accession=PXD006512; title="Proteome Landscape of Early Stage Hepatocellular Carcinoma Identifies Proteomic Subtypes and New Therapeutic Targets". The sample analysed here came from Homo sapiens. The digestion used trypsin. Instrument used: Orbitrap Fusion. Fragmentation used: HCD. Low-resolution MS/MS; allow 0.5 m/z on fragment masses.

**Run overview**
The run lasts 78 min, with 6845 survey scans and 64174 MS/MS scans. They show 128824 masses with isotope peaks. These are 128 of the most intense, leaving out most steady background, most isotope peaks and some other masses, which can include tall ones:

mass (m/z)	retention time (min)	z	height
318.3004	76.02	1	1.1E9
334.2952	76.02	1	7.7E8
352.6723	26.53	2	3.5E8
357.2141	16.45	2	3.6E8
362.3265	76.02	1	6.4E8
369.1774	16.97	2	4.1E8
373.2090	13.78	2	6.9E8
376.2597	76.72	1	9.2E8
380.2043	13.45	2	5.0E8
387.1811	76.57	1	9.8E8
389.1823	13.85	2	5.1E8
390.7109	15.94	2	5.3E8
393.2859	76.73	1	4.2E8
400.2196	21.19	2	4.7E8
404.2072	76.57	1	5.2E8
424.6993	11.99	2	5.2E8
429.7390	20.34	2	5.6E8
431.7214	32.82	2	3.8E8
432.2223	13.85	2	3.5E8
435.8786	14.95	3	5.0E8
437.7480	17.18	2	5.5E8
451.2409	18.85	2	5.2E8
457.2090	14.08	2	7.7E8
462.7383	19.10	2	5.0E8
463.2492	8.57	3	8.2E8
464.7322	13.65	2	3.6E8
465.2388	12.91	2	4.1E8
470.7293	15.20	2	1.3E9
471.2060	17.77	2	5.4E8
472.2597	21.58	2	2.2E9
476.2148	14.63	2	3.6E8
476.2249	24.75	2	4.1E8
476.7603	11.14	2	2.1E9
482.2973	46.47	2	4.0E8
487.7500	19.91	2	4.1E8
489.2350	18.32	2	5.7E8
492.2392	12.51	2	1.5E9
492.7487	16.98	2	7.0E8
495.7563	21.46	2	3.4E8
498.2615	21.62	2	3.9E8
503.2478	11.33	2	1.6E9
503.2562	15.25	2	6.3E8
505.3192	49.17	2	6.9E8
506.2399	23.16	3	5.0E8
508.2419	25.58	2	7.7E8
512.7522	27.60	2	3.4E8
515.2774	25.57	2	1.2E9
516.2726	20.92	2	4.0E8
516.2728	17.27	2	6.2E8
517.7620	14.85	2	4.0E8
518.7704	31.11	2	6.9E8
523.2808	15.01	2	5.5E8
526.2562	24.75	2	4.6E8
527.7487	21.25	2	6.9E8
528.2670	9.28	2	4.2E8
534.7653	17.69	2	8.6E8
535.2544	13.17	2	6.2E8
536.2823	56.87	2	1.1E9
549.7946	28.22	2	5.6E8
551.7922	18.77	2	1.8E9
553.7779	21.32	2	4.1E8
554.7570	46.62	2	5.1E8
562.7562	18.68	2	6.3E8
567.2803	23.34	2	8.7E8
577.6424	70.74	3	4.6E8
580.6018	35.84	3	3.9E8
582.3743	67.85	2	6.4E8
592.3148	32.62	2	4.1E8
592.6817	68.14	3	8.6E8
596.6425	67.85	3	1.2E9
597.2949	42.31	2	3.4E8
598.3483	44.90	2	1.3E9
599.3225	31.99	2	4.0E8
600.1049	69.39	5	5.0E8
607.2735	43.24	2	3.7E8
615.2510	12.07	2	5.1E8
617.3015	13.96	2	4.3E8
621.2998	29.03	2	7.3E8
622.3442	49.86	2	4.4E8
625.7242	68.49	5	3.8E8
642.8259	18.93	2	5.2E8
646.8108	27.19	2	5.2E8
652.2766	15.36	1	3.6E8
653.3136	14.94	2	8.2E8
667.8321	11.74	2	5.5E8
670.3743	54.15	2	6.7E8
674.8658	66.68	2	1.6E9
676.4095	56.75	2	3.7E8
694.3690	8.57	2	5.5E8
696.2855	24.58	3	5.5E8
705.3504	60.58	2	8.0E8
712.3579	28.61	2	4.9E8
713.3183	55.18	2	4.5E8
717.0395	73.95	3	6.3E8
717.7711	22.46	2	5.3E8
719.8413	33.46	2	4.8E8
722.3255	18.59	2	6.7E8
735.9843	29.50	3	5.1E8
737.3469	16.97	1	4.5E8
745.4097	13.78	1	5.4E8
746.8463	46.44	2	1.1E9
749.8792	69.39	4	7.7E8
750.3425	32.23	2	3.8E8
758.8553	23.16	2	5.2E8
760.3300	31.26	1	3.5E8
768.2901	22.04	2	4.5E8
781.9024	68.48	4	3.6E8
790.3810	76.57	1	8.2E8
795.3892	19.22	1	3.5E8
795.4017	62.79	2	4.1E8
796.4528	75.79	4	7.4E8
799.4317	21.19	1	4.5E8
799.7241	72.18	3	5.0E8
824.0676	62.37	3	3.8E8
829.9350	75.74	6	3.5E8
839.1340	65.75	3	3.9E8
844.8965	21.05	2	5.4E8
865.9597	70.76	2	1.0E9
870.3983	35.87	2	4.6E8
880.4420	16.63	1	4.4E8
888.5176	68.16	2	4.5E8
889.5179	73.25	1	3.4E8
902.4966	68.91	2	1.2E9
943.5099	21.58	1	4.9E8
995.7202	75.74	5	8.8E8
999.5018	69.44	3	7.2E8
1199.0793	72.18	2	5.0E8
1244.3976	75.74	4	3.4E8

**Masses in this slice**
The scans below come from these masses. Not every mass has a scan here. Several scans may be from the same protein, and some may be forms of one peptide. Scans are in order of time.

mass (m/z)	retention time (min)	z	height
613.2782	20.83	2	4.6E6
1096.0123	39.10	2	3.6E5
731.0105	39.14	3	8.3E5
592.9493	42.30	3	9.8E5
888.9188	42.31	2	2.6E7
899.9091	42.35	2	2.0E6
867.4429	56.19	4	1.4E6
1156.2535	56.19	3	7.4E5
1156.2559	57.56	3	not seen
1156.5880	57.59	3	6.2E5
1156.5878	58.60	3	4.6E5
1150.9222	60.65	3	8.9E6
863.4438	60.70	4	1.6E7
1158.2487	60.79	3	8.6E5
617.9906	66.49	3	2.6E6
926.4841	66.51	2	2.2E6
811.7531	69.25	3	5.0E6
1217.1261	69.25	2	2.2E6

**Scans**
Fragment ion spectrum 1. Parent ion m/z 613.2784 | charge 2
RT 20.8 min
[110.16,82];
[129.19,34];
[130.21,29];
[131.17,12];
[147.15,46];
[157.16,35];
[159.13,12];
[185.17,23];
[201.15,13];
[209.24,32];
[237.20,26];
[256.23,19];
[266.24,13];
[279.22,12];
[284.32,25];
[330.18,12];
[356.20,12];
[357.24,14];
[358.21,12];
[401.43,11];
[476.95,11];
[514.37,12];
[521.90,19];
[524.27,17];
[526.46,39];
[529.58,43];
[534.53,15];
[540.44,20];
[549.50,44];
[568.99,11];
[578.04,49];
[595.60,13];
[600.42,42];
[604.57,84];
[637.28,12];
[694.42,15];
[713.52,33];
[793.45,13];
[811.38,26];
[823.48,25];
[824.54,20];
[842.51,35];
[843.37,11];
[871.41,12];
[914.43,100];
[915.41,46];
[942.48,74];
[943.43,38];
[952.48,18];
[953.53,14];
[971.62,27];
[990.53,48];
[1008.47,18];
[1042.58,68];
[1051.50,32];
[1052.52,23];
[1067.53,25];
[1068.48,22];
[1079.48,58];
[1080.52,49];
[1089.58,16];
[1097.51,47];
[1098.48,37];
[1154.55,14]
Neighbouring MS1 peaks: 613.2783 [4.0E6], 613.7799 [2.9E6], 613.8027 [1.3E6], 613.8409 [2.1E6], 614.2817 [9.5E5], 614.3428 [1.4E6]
Interpretation: ASDESVLSMHK + a sodium ion in place of a proton (+21.982 Da) (site open) - 0.90
Ion assignments: imm H at 110.16; y1-H2O at 129.19; y1 at 147.15; b2 at 159.13; b3-H2O at 256.23; y2-H2O at 266.24; y2 at 284.32; y7^2 at 401.43; y8^2 at 476.95; y9^2 at 534.53; b10^2 at 540.44; y10^2 at 578.04; p-H2O^2 at 604.57; b8-H2O at 793.45; b8 at 811.38; b9 at 942.48; b9 13C at 943.43; y8 at 952.48; y9 at 1067.53; b10 at 1079.48; b10 13C at 1080.52; y10 at 1154.55

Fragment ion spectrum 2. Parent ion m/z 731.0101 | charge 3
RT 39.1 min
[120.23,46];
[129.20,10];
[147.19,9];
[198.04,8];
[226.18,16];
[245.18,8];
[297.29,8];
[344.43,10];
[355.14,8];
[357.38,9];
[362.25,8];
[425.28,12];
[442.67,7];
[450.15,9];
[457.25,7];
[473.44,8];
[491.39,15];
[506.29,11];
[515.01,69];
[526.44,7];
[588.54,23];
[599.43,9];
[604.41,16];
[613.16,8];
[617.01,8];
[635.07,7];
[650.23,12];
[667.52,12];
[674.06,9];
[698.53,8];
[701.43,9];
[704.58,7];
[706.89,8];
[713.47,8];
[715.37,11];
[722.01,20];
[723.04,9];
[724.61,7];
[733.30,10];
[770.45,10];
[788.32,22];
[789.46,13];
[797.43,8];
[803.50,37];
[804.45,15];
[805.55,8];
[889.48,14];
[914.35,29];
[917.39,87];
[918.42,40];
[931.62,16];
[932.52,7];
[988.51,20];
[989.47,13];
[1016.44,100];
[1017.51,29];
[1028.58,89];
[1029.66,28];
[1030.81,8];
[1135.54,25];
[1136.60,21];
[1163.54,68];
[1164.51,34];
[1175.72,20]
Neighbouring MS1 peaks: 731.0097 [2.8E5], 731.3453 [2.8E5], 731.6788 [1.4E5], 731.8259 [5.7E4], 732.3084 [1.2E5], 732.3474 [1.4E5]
Interpretation: EEREEDEVFPQAQLEQSK - 0.99
Ion assignments: imm F at 120.23; y1-H2O at 129.20; y1 at 147.19; y3 at 362.25; y4-H2O at 473.44; y4 at 491.39; y9^2 at 515.01; y10^2 at 588.54; y5 at 604.41; b6-H2O at 770.45; b6 at 788.32; b6 13C at 789.46; y7 at 803.50; y7 13C at 804.45; b7 at 917.39; b7 13C at 918.42; y8 at 931.62; y8 13C at 932.52; a8 at 988.51; b8 at 1016.44; b8 13C at 1017.51; y9 at 1028.58; y9 13C at 1029.66; b9 at 1163.54; b9 13C at 1164.51; y10 at 1175.72

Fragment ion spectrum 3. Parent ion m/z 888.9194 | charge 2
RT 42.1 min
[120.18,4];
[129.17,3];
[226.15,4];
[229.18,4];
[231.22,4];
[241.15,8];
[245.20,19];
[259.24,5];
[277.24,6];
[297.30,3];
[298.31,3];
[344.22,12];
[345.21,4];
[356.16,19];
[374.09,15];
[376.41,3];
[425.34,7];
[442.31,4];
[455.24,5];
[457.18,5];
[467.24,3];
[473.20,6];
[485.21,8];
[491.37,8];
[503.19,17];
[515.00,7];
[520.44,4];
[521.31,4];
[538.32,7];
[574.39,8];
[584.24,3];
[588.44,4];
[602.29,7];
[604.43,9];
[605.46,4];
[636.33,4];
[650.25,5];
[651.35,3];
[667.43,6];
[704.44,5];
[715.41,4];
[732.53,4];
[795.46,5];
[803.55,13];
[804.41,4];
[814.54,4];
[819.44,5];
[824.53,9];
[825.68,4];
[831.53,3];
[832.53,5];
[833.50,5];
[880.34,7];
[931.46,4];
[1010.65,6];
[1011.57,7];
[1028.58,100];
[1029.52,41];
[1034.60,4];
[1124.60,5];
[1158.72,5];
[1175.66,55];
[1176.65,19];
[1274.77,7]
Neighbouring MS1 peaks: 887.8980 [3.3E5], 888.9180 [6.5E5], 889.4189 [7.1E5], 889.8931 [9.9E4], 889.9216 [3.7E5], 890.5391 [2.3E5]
Compared with scan 2, the neutral mass is about 414.18 Da lighter. Recurring here: that scan's y4, y5, y7, y8, y9, y9^2, y10 and y10^2. Moved by the same mass: that scan's b6 to 374.09 (b3 here), b7 to 503.19 (b4 here), b8 to 602.29 (b5 here).
Interpretation: EEDEVFPQAQLEQSK - 0.99
Ion assignments: imm F at 120.18; y1-H2O at 129.17; a2 at 231.22; b2-H2O at 241.15; b2 at 259.24; y3-H2O at 344.22; b3-H2O at 356.16; b3 at 374.09; y4-H2O at 473.20; b4-H2O at 485.21; y4 at 491.37; b4 at 503.19; y9^2 at 515.00; b5-H2O at 584.24; y10^2 at 588.44; b5 at 602.29; y5 at 604.43; y5 13C at 605.46; y6-NH3 at 715.41; y6 at 732.53; y7 at 803.55; y7 13C at 804.41; y14^2 at 824.53; y8 at 931.46; y9-H2O at 1010.65; y9-NH3 at 1011.57; y9 at 1028.58; y9 13C at 1029.52; y10-NH3 at 1158.72; y10 at 1175.66; y10 13C at 1176.65; y11 at 1274.77

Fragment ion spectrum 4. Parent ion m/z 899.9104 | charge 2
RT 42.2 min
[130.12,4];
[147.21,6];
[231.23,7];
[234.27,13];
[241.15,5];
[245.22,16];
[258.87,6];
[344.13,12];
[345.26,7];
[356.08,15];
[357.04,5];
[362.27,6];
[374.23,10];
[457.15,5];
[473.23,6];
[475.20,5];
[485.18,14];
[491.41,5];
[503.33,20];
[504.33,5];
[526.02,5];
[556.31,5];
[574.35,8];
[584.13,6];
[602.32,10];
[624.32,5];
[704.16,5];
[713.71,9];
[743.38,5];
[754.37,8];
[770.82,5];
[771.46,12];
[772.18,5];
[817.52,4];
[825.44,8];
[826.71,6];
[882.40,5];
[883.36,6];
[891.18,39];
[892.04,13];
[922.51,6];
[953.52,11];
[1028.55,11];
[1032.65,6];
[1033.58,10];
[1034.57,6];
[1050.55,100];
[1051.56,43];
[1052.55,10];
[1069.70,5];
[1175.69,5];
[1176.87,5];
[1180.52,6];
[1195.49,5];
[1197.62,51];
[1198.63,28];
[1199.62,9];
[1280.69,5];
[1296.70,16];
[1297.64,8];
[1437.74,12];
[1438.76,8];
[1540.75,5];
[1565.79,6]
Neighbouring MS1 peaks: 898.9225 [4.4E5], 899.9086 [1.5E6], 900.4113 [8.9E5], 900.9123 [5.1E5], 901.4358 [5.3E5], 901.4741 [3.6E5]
Interpretation: no reliable match

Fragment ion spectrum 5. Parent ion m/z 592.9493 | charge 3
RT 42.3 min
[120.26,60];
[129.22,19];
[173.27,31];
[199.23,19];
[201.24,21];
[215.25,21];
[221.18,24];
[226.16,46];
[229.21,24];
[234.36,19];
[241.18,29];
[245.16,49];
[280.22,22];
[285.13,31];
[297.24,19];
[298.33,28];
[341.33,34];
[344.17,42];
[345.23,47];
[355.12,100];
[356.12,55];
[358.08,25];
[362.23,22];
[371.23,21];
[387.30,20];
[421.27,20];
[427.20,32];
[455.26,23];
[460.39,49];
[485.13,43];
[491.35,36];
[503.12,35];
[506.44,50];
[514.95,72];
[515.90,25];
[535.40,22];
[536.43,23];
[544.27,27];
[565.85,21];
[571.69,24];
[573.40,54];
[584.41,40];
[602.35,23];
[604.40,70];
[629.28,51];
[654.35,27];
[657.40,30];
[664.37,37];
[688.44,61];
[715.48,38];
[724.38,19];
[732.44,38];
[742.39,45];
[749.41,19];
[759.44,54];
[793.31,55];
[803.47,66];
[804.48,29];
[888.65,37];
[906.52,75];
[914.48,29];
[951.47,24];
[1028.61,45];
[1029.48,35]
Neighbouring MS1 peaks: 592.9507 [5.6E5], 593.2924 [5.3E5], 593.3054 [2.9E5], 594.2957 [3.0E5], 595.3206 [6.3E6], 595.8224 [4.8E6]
The same neutral mass as scan 3, in a different charge state and at about the same time. The peaks in common include that scan's b4, b5, y4, y5, y6, y7, y9 and y9^2.
Interpretation: EEDEVFPQAQLEQSK - 0.99
Ion assignments: imm F at 120.26; y1-H2O at 129.22; y2 at 234.36; b2-H2O at 241.18; y3 at 362.23; y4 at 491.35; b4 at 503.12; y9^2 at 514.95; b5 at 602.35; y5 at 604.40; y6 at 732.44; b6 at 749.41; y7 at 803.47; y7 13C at 804.48; y8-NH3 at 914.48; y9 at 1028.61; y9 13C at 1029.48

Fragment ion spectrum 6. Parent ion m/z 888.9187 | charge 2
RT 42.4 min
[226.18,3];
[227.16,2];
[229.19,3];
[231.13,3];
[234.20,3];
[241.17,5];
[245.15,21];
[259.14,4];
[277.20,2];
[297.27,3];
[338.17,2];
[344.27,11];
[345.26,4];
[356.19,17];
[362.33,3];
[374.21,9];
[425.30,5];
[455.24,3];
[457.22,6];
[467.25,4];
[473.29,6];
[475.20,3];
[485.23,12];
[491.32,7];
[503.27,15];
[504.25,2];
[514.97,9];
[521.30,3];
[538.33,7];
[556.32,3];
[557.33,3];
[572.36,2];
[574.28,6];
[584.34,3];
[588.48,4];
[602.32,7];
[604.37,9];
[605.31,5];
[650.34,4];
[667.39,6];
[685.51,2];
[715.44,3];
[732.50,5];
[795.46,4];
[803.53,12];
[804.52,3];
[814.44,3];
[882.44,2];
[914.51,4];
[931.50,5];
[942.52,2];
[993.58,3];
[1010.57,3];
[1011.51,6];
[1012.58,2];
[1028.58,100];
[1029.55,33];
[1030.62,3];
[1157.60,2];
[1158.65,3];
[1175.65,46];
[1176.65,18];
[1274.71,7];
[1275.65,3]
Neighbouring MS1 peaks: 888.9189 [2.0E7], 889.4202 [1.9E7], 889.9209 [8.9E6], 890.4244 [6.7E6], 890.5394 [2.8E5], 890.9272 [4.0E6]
Same precursor as scan 3 and at about the same time. Recurring here: that scan's y6, y7, y8, y9, y9^2, y10, y10^2 and y11.
Interpretation: EEDEVFPQAQLEQSK - 0.99
Ion assignments: a2 at 231.13; y2 at 234.20; b2-H2O at 241.17; b2 at 259.14; y3-H2O at 344.27; b3-H2O at 356.19; y3 at 362.33; b3 at 374.21; y4-H2O at 473.29; a4 at 475.20; b4-H2O at 485.23; y4 at 491.32; b4 at 503.27; b4 13C at 504.25; y9^2 at 514.97; a5 at 574.28; b5-H2O at 584.34; y10^2 at 588.48; b5 at 602.32; y5 at 604.37; y6-NH3 at 715.44; y6 at 732.50; y7 at 803.53; y7 13C at 804.52; y8-NH3 at 914.51; y8 at 931.50; y9-H2O at 1010.57; y9-NH3 at 1011.51; y9-NH3 13C at 1012.58; y9 at 1028.58; y9 13C at 1029.55; y10-H2O at 1157.60; y10-NH3 at 1158.65; y10 at 1175.65; y10 13C at 1176.65; y11 at 1274.71; y11 13C at 1275.65

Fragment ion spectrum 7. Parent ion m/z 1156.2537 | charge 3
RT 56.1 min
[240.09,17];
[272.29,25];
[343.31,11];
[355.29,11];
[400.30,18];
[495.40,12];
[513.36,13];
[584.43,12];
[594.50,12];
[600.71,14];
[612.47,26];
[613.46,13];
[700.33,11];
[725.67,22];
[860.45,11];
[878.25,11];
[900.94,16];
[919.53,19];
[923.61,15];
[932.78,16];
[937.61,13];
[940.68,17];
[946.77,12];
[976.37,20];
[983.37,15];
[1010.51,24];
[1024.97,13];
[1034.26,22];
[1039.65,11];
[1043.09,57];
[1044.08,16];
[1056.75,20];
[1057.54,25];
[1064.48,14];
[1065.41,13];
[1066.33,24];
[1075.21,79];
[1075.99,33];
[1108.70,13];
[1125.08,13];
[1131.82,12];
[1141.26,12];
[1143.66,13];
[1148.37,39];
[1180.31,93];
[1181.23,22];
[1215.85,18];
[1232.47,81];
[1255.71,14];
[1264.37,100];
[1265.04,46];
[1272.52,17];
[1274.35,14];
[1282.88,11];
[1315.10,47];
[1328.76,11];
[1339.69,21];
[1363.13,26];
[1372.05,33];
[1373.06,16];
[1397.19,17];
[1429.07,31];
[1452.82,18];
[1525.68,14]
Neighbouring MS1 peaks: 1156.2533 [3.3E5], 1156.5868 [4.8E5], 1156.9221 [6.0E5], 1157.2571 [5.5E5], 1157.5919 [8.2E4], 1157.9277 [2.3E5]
Interpretation: VTGIQLLNTPAPLPTSC[Carbamidomethyl]NPSDM[Oxidation]SHGYVTVKPR - 0.99
Ion assignments: y2 at 272.29; a4 at 343.31; y3 at 400.30; a6 at 584.43; b6-H2O at 594.50; y5 at 600.71; b6 at 612.47; b6 13C at 613.46; b7 at 725.67; y8 at 919.53; b9-NH3 or y16-H2O^2 at 923.61; y16^2 at 932.78; b9 at 940.68; y17^2 at 976.37; y9-NH3 at 1039.65; y9 at 1056.75; y19-H2O^2 or b30^3 at 1066.33; y19^2 at 1075.21; b11 at 1108.70; y20^2 at 1131.82; y10 at 1143.66; y21^2 at 1180.31; y22^2 at 1215.85; y23^2 at 1264.37; y24^2 at 1315.10; y25^2 at 1372.05

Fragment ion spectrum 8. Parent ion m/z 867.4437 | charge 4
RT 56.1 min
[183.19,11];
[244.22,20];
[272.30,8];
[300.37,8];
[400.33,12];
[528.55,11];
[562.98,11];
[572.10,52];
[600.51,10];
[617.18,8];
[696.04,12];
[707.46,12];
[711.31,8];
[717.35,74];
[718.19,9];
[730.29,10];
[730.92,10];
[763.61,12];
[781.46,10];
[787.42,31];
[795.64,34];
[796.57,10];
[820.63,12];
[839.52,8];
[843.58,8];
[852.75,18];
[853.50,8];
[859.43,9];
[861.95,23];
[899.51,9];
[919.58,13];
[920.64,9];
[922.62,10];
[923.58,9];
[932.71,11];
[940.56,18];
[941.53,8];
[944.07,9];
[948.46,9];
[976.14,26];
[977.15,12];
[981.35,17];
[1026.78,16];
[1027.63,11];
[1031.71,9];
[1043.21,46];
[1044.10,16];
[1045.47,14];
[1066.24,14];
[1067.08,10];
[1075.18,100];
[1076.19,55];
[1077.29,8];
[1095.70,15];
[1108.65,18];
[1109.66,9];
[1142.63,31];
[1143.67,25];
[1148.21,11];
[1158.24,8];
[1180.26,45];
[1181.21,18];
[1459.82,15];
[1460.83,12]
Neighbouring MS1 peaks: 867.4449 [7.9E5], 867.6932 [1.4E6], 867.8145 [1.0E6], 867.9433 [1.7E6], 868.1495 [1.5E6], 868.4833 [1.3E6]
Same neutral mass as scan 7, in a different charge state and at about the same time. Shared peaks include that scan's y2, y3, y5, y8, y16^2, y17^2, y19^2 and y21^2.
Interpretation: VTGIQLLNTPAPLPTSC[Carbamidomethyl]NPSDM[Oxidation]SHGYVTVKPR - 0.90
Ion assignments: b2-H2O at 183.19; y2 at 272.30; y3 at 400.33; y5 at 600.51; b7-H2O at 707.46; y19^3 at 717.35; y21^3 at 787.42; y14^2 at 795.64; b8 at 839.52; y8 at 919.58; y8 13C at 920.64; b9-H2O at 922.62; y16^2 at 932.71; b9 at 940.56; b9 13C at 941.53; y17^2 at 976.14; y18^2 at 1026.78; b20^2 at 1031.71; b30^3 or y19-H2O^2 at 1066.24; y19^2 at 1075.18; b11 at 1108.65; b11 13C at 1109.66; y21^2 at 1180.26

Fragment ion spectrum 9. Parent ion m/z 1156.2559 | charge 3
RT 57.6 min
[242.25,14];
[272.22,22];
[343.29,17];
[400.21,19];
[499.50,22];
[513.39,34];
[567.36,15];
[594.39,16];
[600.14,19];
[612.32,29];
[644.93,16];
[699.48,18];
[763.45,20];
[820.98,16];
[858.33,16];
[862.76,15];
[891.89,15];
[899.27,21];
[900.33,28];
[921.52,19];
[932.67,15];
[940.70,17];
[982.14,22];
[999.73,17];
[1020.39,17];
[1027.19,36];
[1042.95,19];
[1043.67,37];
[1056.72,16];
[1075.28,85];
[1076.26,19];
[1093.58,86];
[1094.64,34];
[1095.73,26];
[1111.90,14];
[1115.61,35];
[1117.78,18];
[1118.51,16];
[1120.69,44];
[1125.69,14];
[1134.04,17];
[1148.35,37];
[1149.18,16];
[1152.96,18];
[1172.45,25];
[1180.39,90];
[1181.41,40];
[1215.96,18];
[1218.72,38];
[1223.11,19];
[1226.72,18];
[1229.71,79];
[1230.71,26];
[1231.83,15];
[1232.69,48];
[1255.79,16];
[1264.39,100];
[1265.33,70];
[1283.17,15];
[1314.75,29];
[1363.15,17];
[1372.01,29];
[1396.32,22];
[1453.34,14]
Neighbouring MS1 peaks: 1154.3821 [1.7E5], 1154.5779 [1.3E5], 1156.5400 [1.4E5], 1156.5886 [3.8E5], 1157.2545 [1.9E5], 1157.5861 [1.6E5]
Same neutral mass as scan 8, in a different charge state. Recurring here: scan 8's b9, y2, y3, y5, y16^2, y19^2 and y21^2.
Interpretation: VTGIQLLNTPAPLPTSC[Carbamidomethyl]NPSDM[Oxidation]SHGYVTVKPR - 0.90
Ion assignments: y2 at 272.22; y3 at 400.21; y4 or b5 at 499.50; b6-H2O at 594.39; y5 at 600.14; b6 at 612.32; y6 at 699.48; y7 at 862.76; y16^2 at 932.67; b9 at 940.70; y9 at 1056.72; y19^2 at 1075.28; y10-H2O at 1125.69; y21^2 at 1180.39; y22^2 at 1215.96; y23^2 at 1264.39; y24^2 at 1314.75; y25^2 at 1372.01

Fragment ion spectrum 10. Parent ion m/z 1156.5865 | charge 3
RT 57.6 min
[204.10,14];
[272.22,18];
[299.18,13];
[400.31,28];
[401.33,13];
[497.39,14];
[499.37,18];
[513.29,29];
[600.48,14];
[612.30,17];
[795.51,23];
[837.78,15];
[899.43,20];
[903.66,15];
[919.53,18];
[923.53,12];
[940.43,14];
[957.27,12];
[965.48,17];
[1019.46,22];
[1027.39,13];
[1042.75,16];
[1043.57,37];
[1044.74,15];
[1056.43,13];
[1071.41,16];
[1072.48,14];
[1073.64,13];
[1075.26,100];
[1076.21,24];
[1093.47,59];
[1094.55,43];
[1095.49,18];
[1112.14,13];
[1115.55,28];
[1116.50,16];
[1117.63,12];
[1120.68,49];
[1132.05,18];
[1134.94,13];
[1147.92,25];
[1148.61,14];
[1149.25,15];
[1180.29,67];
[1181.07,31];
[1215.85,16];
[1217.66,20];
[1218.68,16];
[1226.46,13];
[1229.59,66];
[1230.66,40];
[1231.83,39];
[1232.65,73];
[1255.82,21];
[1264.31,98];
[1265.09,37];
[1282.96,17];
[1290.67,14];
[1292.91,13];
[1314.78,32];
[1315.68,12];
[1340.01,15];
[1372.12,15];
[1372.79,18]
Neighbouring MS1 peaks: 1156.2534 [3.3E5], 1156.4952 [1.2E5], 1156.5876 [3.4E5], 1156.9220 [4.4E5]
Interpretation: VTGIQLLNTPAPLPTSC[Carbamidomethyl]NPSDM[Oxidation]SHGYVTVKPR with an M+1 precursor - 0.75 or VTGIQLLNTPAPLPTSC[Carbamidomethyl]N[Deamidated]PSDM[Oxidation]SHGYVTVKPR - 0.10 or other - 0.15
Deamidation and a 13C precursor both add about 1 Da.
Ion assignments for the first candidate: y2 at 272.22; y3 at 400.31; y4 or b5 at 499.37; y5 at 600.48; b6 at 612.30; y14^2 at 795.51; y8 at 919.53; b9-NH3 or y16-H2O^2 at 923.53; b9 at 940.43; y9 at 1056.43; y19^2 at 1075.26; y21^2 at 1180.29; y22^2 at 1215.85; y23^2 at 1264.31; y11 at 1290.67; y24^2 at 1314.78; y25^2 at 1372.12

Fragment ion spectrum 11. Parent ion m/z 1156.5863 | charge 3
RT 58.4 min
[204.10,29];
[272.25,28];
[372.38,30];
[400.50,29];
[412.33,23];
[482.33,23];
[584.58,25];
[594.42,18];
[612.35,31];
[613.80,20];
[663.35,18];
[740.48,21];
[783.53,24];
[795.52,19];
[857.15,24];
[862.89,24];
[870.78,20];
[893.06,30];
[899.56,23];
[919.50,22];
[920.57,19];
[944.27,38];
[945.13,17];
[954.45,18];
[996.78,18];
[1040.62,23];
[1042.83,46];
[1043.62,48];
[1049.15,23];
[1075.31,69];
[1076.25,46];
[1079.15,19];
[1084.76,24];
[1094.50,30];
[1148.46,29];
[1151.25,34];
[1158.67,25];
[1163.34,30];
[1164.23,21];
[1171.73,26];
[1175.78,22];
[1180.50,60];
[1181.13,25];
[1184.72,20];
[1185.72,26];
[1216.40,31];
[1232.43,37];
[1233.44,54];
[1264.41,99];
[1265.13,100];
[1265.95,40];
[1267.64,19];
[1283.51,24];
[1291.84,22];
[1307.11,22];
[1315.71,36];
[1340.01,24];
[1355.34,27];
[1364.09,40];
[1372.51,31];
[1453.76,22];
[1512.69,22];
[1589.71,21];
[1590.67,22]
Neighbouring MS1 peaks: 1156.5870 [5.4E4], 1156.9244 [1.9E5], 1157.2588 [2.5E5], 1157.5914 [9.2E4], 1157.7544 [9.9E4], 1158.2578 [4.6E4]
Interpretation: VTGIQLLNTPAPLPTSC[Carbamidomethyl]N[Deamidated]PSDM[Oxidation]SHGYVTVKPR - 0.40 or VTGIQLLNTPAPLPTSC[Carbamidomethyl]NPSDM[Oxidation]SHGYVTVKPR with an M+1 precursor - 0.30 or other - 0.30
Deamidation and a 13C precursor both add about 1 Da.
Ion assignments for the first candidate: y2 at 272.25; y3 at 400.50; b5-NH3 or y4-NH3 at 482.33; b6-H2O at 594.42; b6 at 612.35; y14^2 at 795.52; y8 at 919.50; y19^2 at 1075.31; b22^2 at 1163.34; y21-H2O^2 at 1171.73; y21^2 at 1180.50; y22^2 at 1216.40; y23^2 at 1264.41; y25^2 at 1372.51; y14 at 1589.71; y14 13C at 1590.67

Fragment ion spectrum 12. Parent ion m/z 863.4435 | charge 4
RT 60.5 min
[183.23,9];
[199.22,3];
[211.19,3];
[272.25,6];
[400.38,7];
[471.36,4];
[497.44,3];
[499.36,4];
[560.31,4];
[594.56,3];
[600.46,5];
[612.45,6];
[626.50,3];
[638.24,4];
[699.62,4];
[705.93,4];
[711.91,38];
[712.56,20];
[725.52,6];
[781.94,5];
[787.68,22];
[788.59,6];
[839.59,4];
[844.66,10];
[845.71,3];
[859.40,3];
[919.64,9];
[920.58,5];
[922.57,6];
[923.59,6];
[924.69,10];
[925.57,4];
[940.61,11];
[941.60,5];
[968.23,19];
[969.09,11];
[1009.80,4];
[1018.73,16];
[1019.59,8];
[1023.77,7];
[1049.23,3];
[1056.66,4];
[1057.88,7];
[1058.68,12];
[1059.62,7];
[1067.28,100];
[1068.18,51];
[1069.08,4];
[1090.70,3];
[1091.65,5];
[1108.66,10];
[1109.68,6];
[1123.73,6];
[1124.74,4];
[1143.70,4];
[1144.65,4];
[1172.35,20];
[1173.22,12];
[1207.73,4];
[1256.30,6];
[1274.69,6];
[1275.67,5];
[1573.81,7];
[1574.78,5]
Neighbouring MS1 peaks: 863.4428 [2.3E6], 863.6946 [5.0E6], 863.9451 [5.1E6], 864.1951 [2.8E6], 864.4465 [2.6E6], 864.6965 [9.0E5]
Relative to scan 7, this peptide measures about 15.99 Da lighter. Recurring here: scan 7's b9, b11, y2, y3, y5, y8, y9 and y10. Moved by the same mass, divided by the ion's charge: scan 7's y16^2 to 924.69, y17^2 to 968.23, y19^2 to 1067.28, y20^2 to 1123.73, y21^2 to 1172.35.
Interpretation: VTGIQLLNTPAPLPTSC[Carbamidomethyl]NPSDMSHGYVTVKPR - 0.99
Ion assignments: b2-H2O at 183.23; y2 at 272.25; y3 at 400.38; y5 at 600.46; b6 at 612.45; y6 at 699.62; y19^3 at 711.91; b7 at 725.52; y14^2 at 787.68; b8 at 839.59; y15^2 at 844.66; y8 at 919.64; y8 13C at 920.58; b9-H2O at 922.57; y16^2 at 924.69; b9 at 940.61; b9 13C at 941.60; y17^2 at 968.23; y18^2 at 1018.73; y9 at 1056.66; y19^2 at 1067.28; b11-H2O at 1090.70; b11-NH3 at 1091.65; b11 at 1108.66; b11 13C at 1109.68; y20^2 at 1123.73; y10 at 1143.70; y21^2 at 1172.35; y22^2 at 1207.73; y23^2 at 1256.30; y11 at 1274.69; y11 13C at 1275.67; y14 at 1573.81; y14 13C at 1574.78

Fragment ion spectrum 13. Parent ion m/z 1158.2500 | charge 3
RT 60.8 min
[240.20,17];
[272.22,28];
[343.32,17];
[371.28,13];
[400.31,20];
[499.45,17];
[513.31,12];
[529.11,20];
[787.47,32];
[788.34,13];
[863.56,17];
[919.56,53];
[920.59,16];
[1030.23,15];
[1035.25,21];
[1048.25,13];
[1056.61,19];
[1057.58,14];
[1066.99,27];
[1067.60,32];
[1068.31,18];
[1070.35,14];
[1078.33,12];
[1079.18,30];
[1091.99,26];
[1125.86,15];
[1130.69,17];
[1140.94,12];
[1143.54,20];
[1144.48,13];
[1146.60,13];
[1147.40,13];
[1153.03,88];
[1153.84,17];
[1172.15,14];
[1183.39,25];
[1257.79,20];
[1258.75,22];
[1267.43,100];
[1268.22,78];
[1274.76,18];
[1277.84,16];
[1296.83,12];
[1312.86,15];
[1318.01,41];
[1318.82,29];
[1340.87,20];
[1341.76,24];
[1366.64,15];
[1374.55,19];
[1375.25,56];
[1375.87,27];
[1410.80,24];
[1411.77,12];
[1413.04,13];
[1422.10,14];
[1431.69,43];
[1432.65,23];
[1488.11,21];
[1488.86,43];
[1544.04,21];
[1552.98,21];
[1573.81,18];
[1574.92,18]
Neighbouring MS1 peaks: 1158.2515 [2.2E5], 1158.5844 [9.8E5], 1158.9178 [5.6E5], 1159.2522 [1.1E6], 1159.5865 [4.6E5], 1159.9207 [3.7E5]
Interpretation: none found

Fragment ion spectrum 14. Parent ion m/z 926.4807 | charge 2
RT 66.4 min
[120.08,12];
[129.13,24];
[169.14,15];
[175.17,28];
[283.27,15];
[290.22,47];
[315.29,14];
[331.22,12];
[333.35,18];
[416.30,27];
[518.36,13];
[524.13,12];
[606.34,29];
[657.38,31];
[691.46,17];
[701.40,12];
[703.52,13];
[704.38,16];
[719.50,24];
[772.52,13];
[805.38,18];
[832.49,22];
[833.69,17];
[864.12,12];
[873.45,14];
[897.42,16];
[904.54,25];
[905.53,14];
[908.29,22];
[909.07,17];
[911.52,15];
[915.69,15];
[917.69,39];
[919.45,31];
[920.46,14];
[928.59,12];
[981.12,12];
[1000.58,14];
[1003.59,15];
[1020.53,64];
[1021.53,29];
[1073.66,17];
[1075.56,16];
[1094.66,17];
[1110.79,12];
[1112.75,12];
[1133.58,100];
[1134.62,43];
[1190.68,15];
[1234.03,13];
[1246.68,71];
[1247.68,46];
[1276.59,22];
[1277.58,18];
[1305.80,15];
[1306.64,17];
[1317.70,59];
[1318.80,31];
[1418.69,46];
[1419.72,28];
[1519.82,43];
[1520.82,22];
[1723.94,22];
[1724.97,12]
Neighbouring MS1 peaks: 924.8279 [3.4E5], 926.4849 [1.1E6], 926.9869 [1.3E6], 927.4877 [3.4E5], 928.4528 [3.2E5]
Interpretation: KGFTTAILTNTWLDDR - 0.99
Ion assignments: imm F at 120.08; b2-NH3 at 169.14; y1 at 175.17; y2 at 290.22; b3-H2O at 315.29; b3 at 333.35; b4-H2O at 416.30; y4 or b5-NH3 at 518.36; b6 at 606.34; a7 at 691.46; b7-H2O at 701.40; y5 at 704.38; b7 at 719.50; y6 at 805.38; b8 at 832.49; p-H2O^2 at 917.69; y7 at 919.45; y7 13C at 920.46; y8 at 1020.53; y8 13C at 1021.53; y9 at 1133.58; y9 13C at 1134.62; y10 at 1246.68; y10 13C at 1247.68; y11 at 1317.70; y11 13C at 1318.80; y12 at 1418.69; y12 13C at 1419.72; y13 at 1519.82; y13 13C at 1520.82; y15 at 1723.94; y15 13C at 1724.97

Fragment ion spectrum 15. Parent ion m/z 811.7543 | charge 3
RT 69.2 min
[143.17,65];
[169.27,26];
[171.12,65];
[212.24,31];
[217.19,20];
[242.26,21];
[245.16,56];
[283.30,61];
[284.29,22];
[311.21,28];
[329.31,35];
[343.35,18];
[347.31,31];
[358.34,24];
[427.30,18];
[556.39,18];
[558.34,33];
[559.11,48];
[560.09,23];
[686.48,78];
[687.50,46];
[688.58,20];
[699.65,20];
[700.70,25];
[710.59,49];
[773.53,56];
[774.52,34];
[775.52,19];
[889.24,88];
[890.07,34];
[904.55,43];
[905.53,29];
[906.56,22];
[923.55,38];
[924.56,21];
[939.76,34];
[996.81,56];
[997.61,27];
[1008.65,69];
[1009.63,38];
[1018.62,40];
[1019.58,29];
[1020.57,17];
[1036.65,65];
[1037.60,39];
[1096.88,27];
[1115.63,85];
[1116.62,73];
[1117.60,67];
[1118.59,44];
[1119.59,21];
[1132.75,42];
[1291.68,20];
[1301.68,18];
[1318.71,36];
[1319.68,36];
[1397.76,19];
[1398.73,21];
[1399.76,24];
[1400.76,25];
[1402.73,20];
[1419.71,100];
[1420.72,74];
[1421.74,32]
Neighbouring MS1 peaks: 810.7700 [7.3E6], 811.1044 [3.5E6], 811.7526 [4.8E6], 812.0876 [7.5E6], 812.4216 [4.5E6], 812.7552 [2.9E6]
Interpretation: unknown

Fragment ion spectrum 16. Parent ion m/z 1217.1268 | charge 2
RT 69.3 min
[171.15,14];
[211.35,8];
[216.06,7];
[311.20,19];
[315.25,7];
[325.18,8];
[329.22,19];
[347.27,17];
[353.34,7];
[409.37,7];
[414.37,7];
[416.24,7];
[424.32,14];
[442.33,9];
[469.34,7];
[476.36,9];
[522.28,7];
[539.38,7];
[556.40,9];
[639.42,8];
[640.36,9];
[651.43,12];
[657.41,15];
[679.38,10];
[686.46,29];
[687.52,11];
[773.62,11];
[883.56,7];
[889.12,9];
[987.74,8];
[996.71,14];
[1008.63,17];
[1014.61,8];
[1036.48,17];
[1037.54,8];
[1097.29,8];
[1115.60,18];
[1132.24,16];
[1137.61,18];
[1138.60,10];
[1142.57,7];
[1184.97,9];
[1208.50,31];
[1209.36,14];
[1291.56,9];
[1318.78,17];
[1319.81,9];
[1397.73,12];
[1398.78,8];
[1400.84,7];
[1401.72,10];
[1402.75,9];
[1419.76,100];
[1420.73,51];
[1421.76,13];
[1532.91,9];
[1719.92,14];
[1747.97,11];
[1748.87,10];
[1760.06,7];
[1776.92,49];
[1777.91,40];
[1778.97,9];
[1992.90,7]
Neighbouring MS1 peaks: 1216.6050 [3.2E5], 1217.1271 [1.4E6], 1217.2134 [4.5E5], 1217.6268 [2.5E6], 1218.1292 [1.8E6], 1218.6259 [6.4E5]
Interpretation: unassigned

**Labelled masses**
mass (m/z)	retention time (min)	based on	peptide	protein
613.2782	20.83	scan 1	ASDESVLSMHK with a sodium ion in place of a proton (+21.982 Da) (unlocalised)	EPHX2
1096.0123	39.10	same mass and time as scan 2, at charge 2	EEREEDEVFPQAQLEQSK	TTC36
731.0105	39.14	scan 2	EEREEDEVFPQAQLEQSK	TTC36
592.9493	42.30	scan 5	EEDEVFPQAQLEQSK	TTC36
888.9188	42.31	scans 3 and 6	EEDEVFPQAQLEQSK	TTC36
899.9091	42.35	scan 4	no label	-
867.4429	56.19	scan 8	VTGIQLLNTPAPLPTSC[Carbamidomethyl]NPSDM[Oxidation]SHGYVTVKPR	EPHX2
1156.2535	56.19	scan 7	VTGIQLLNTPAPLPTSC[Carbamidomethyl]NPSDM[Oxidation]SHGYVTVKPR	EPHX2
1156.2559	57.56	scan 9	VTGIQLLNTPAPLPTSC[Carbamidomethyl]NPSDM[Oxidation]SHGYVTVKPR	EPHX2
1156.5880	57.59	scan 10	VTGIQLLNTPAPLPTSC[Carbamidomethyl]NPSDM[Oxidation]SHGYVTVKPR with an M+1 precursor (uncertain)	EPHX2
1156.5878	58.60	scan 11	VTGIQLLNTPAPLPTSC[Carbamidomethyl]N[Deamidated]PSDM[Oxidation]SHGYVTVKPR (only a guess)	EPHX2, if the peptide is right
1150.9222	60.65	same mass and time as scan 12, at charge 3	VTGIQLLNTPAPLPTSC[Carbamidomethyl]NPSDMSHGYVTVKPR	EPHX2
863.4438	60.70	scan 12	VTGIQLLNTPAPLPTSC[Carbamidomethyl]NPSDMSHGYVTVKPR	EPHX2
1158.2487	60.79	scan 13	no label	-
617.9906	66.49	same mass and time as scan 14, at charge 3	KGFTTAILTNTWLDDR	EPHX2
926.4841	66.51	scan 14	KGFTTAILTNTWLDDR	EPHX2
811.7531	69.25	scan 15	no label	-
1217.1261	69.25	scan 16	no label	-

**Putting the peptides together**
- Scans 1, 7, 8, 9, 10, 12 and 14: 3 peptides of Bifunctional epoxide hydrolase 2 (EPHX2, P34913). These scans cover residues 115-130, 216-247 and 411-421 of its 555 residues. Scan 11 may belong here too.
- Scans 2, 3, 5 and 6: 2 peptides of Tetratricopeptide repeat protein 36 (TTC36, A6NLP5). These scans cover residues 35-52 of its 189 residues.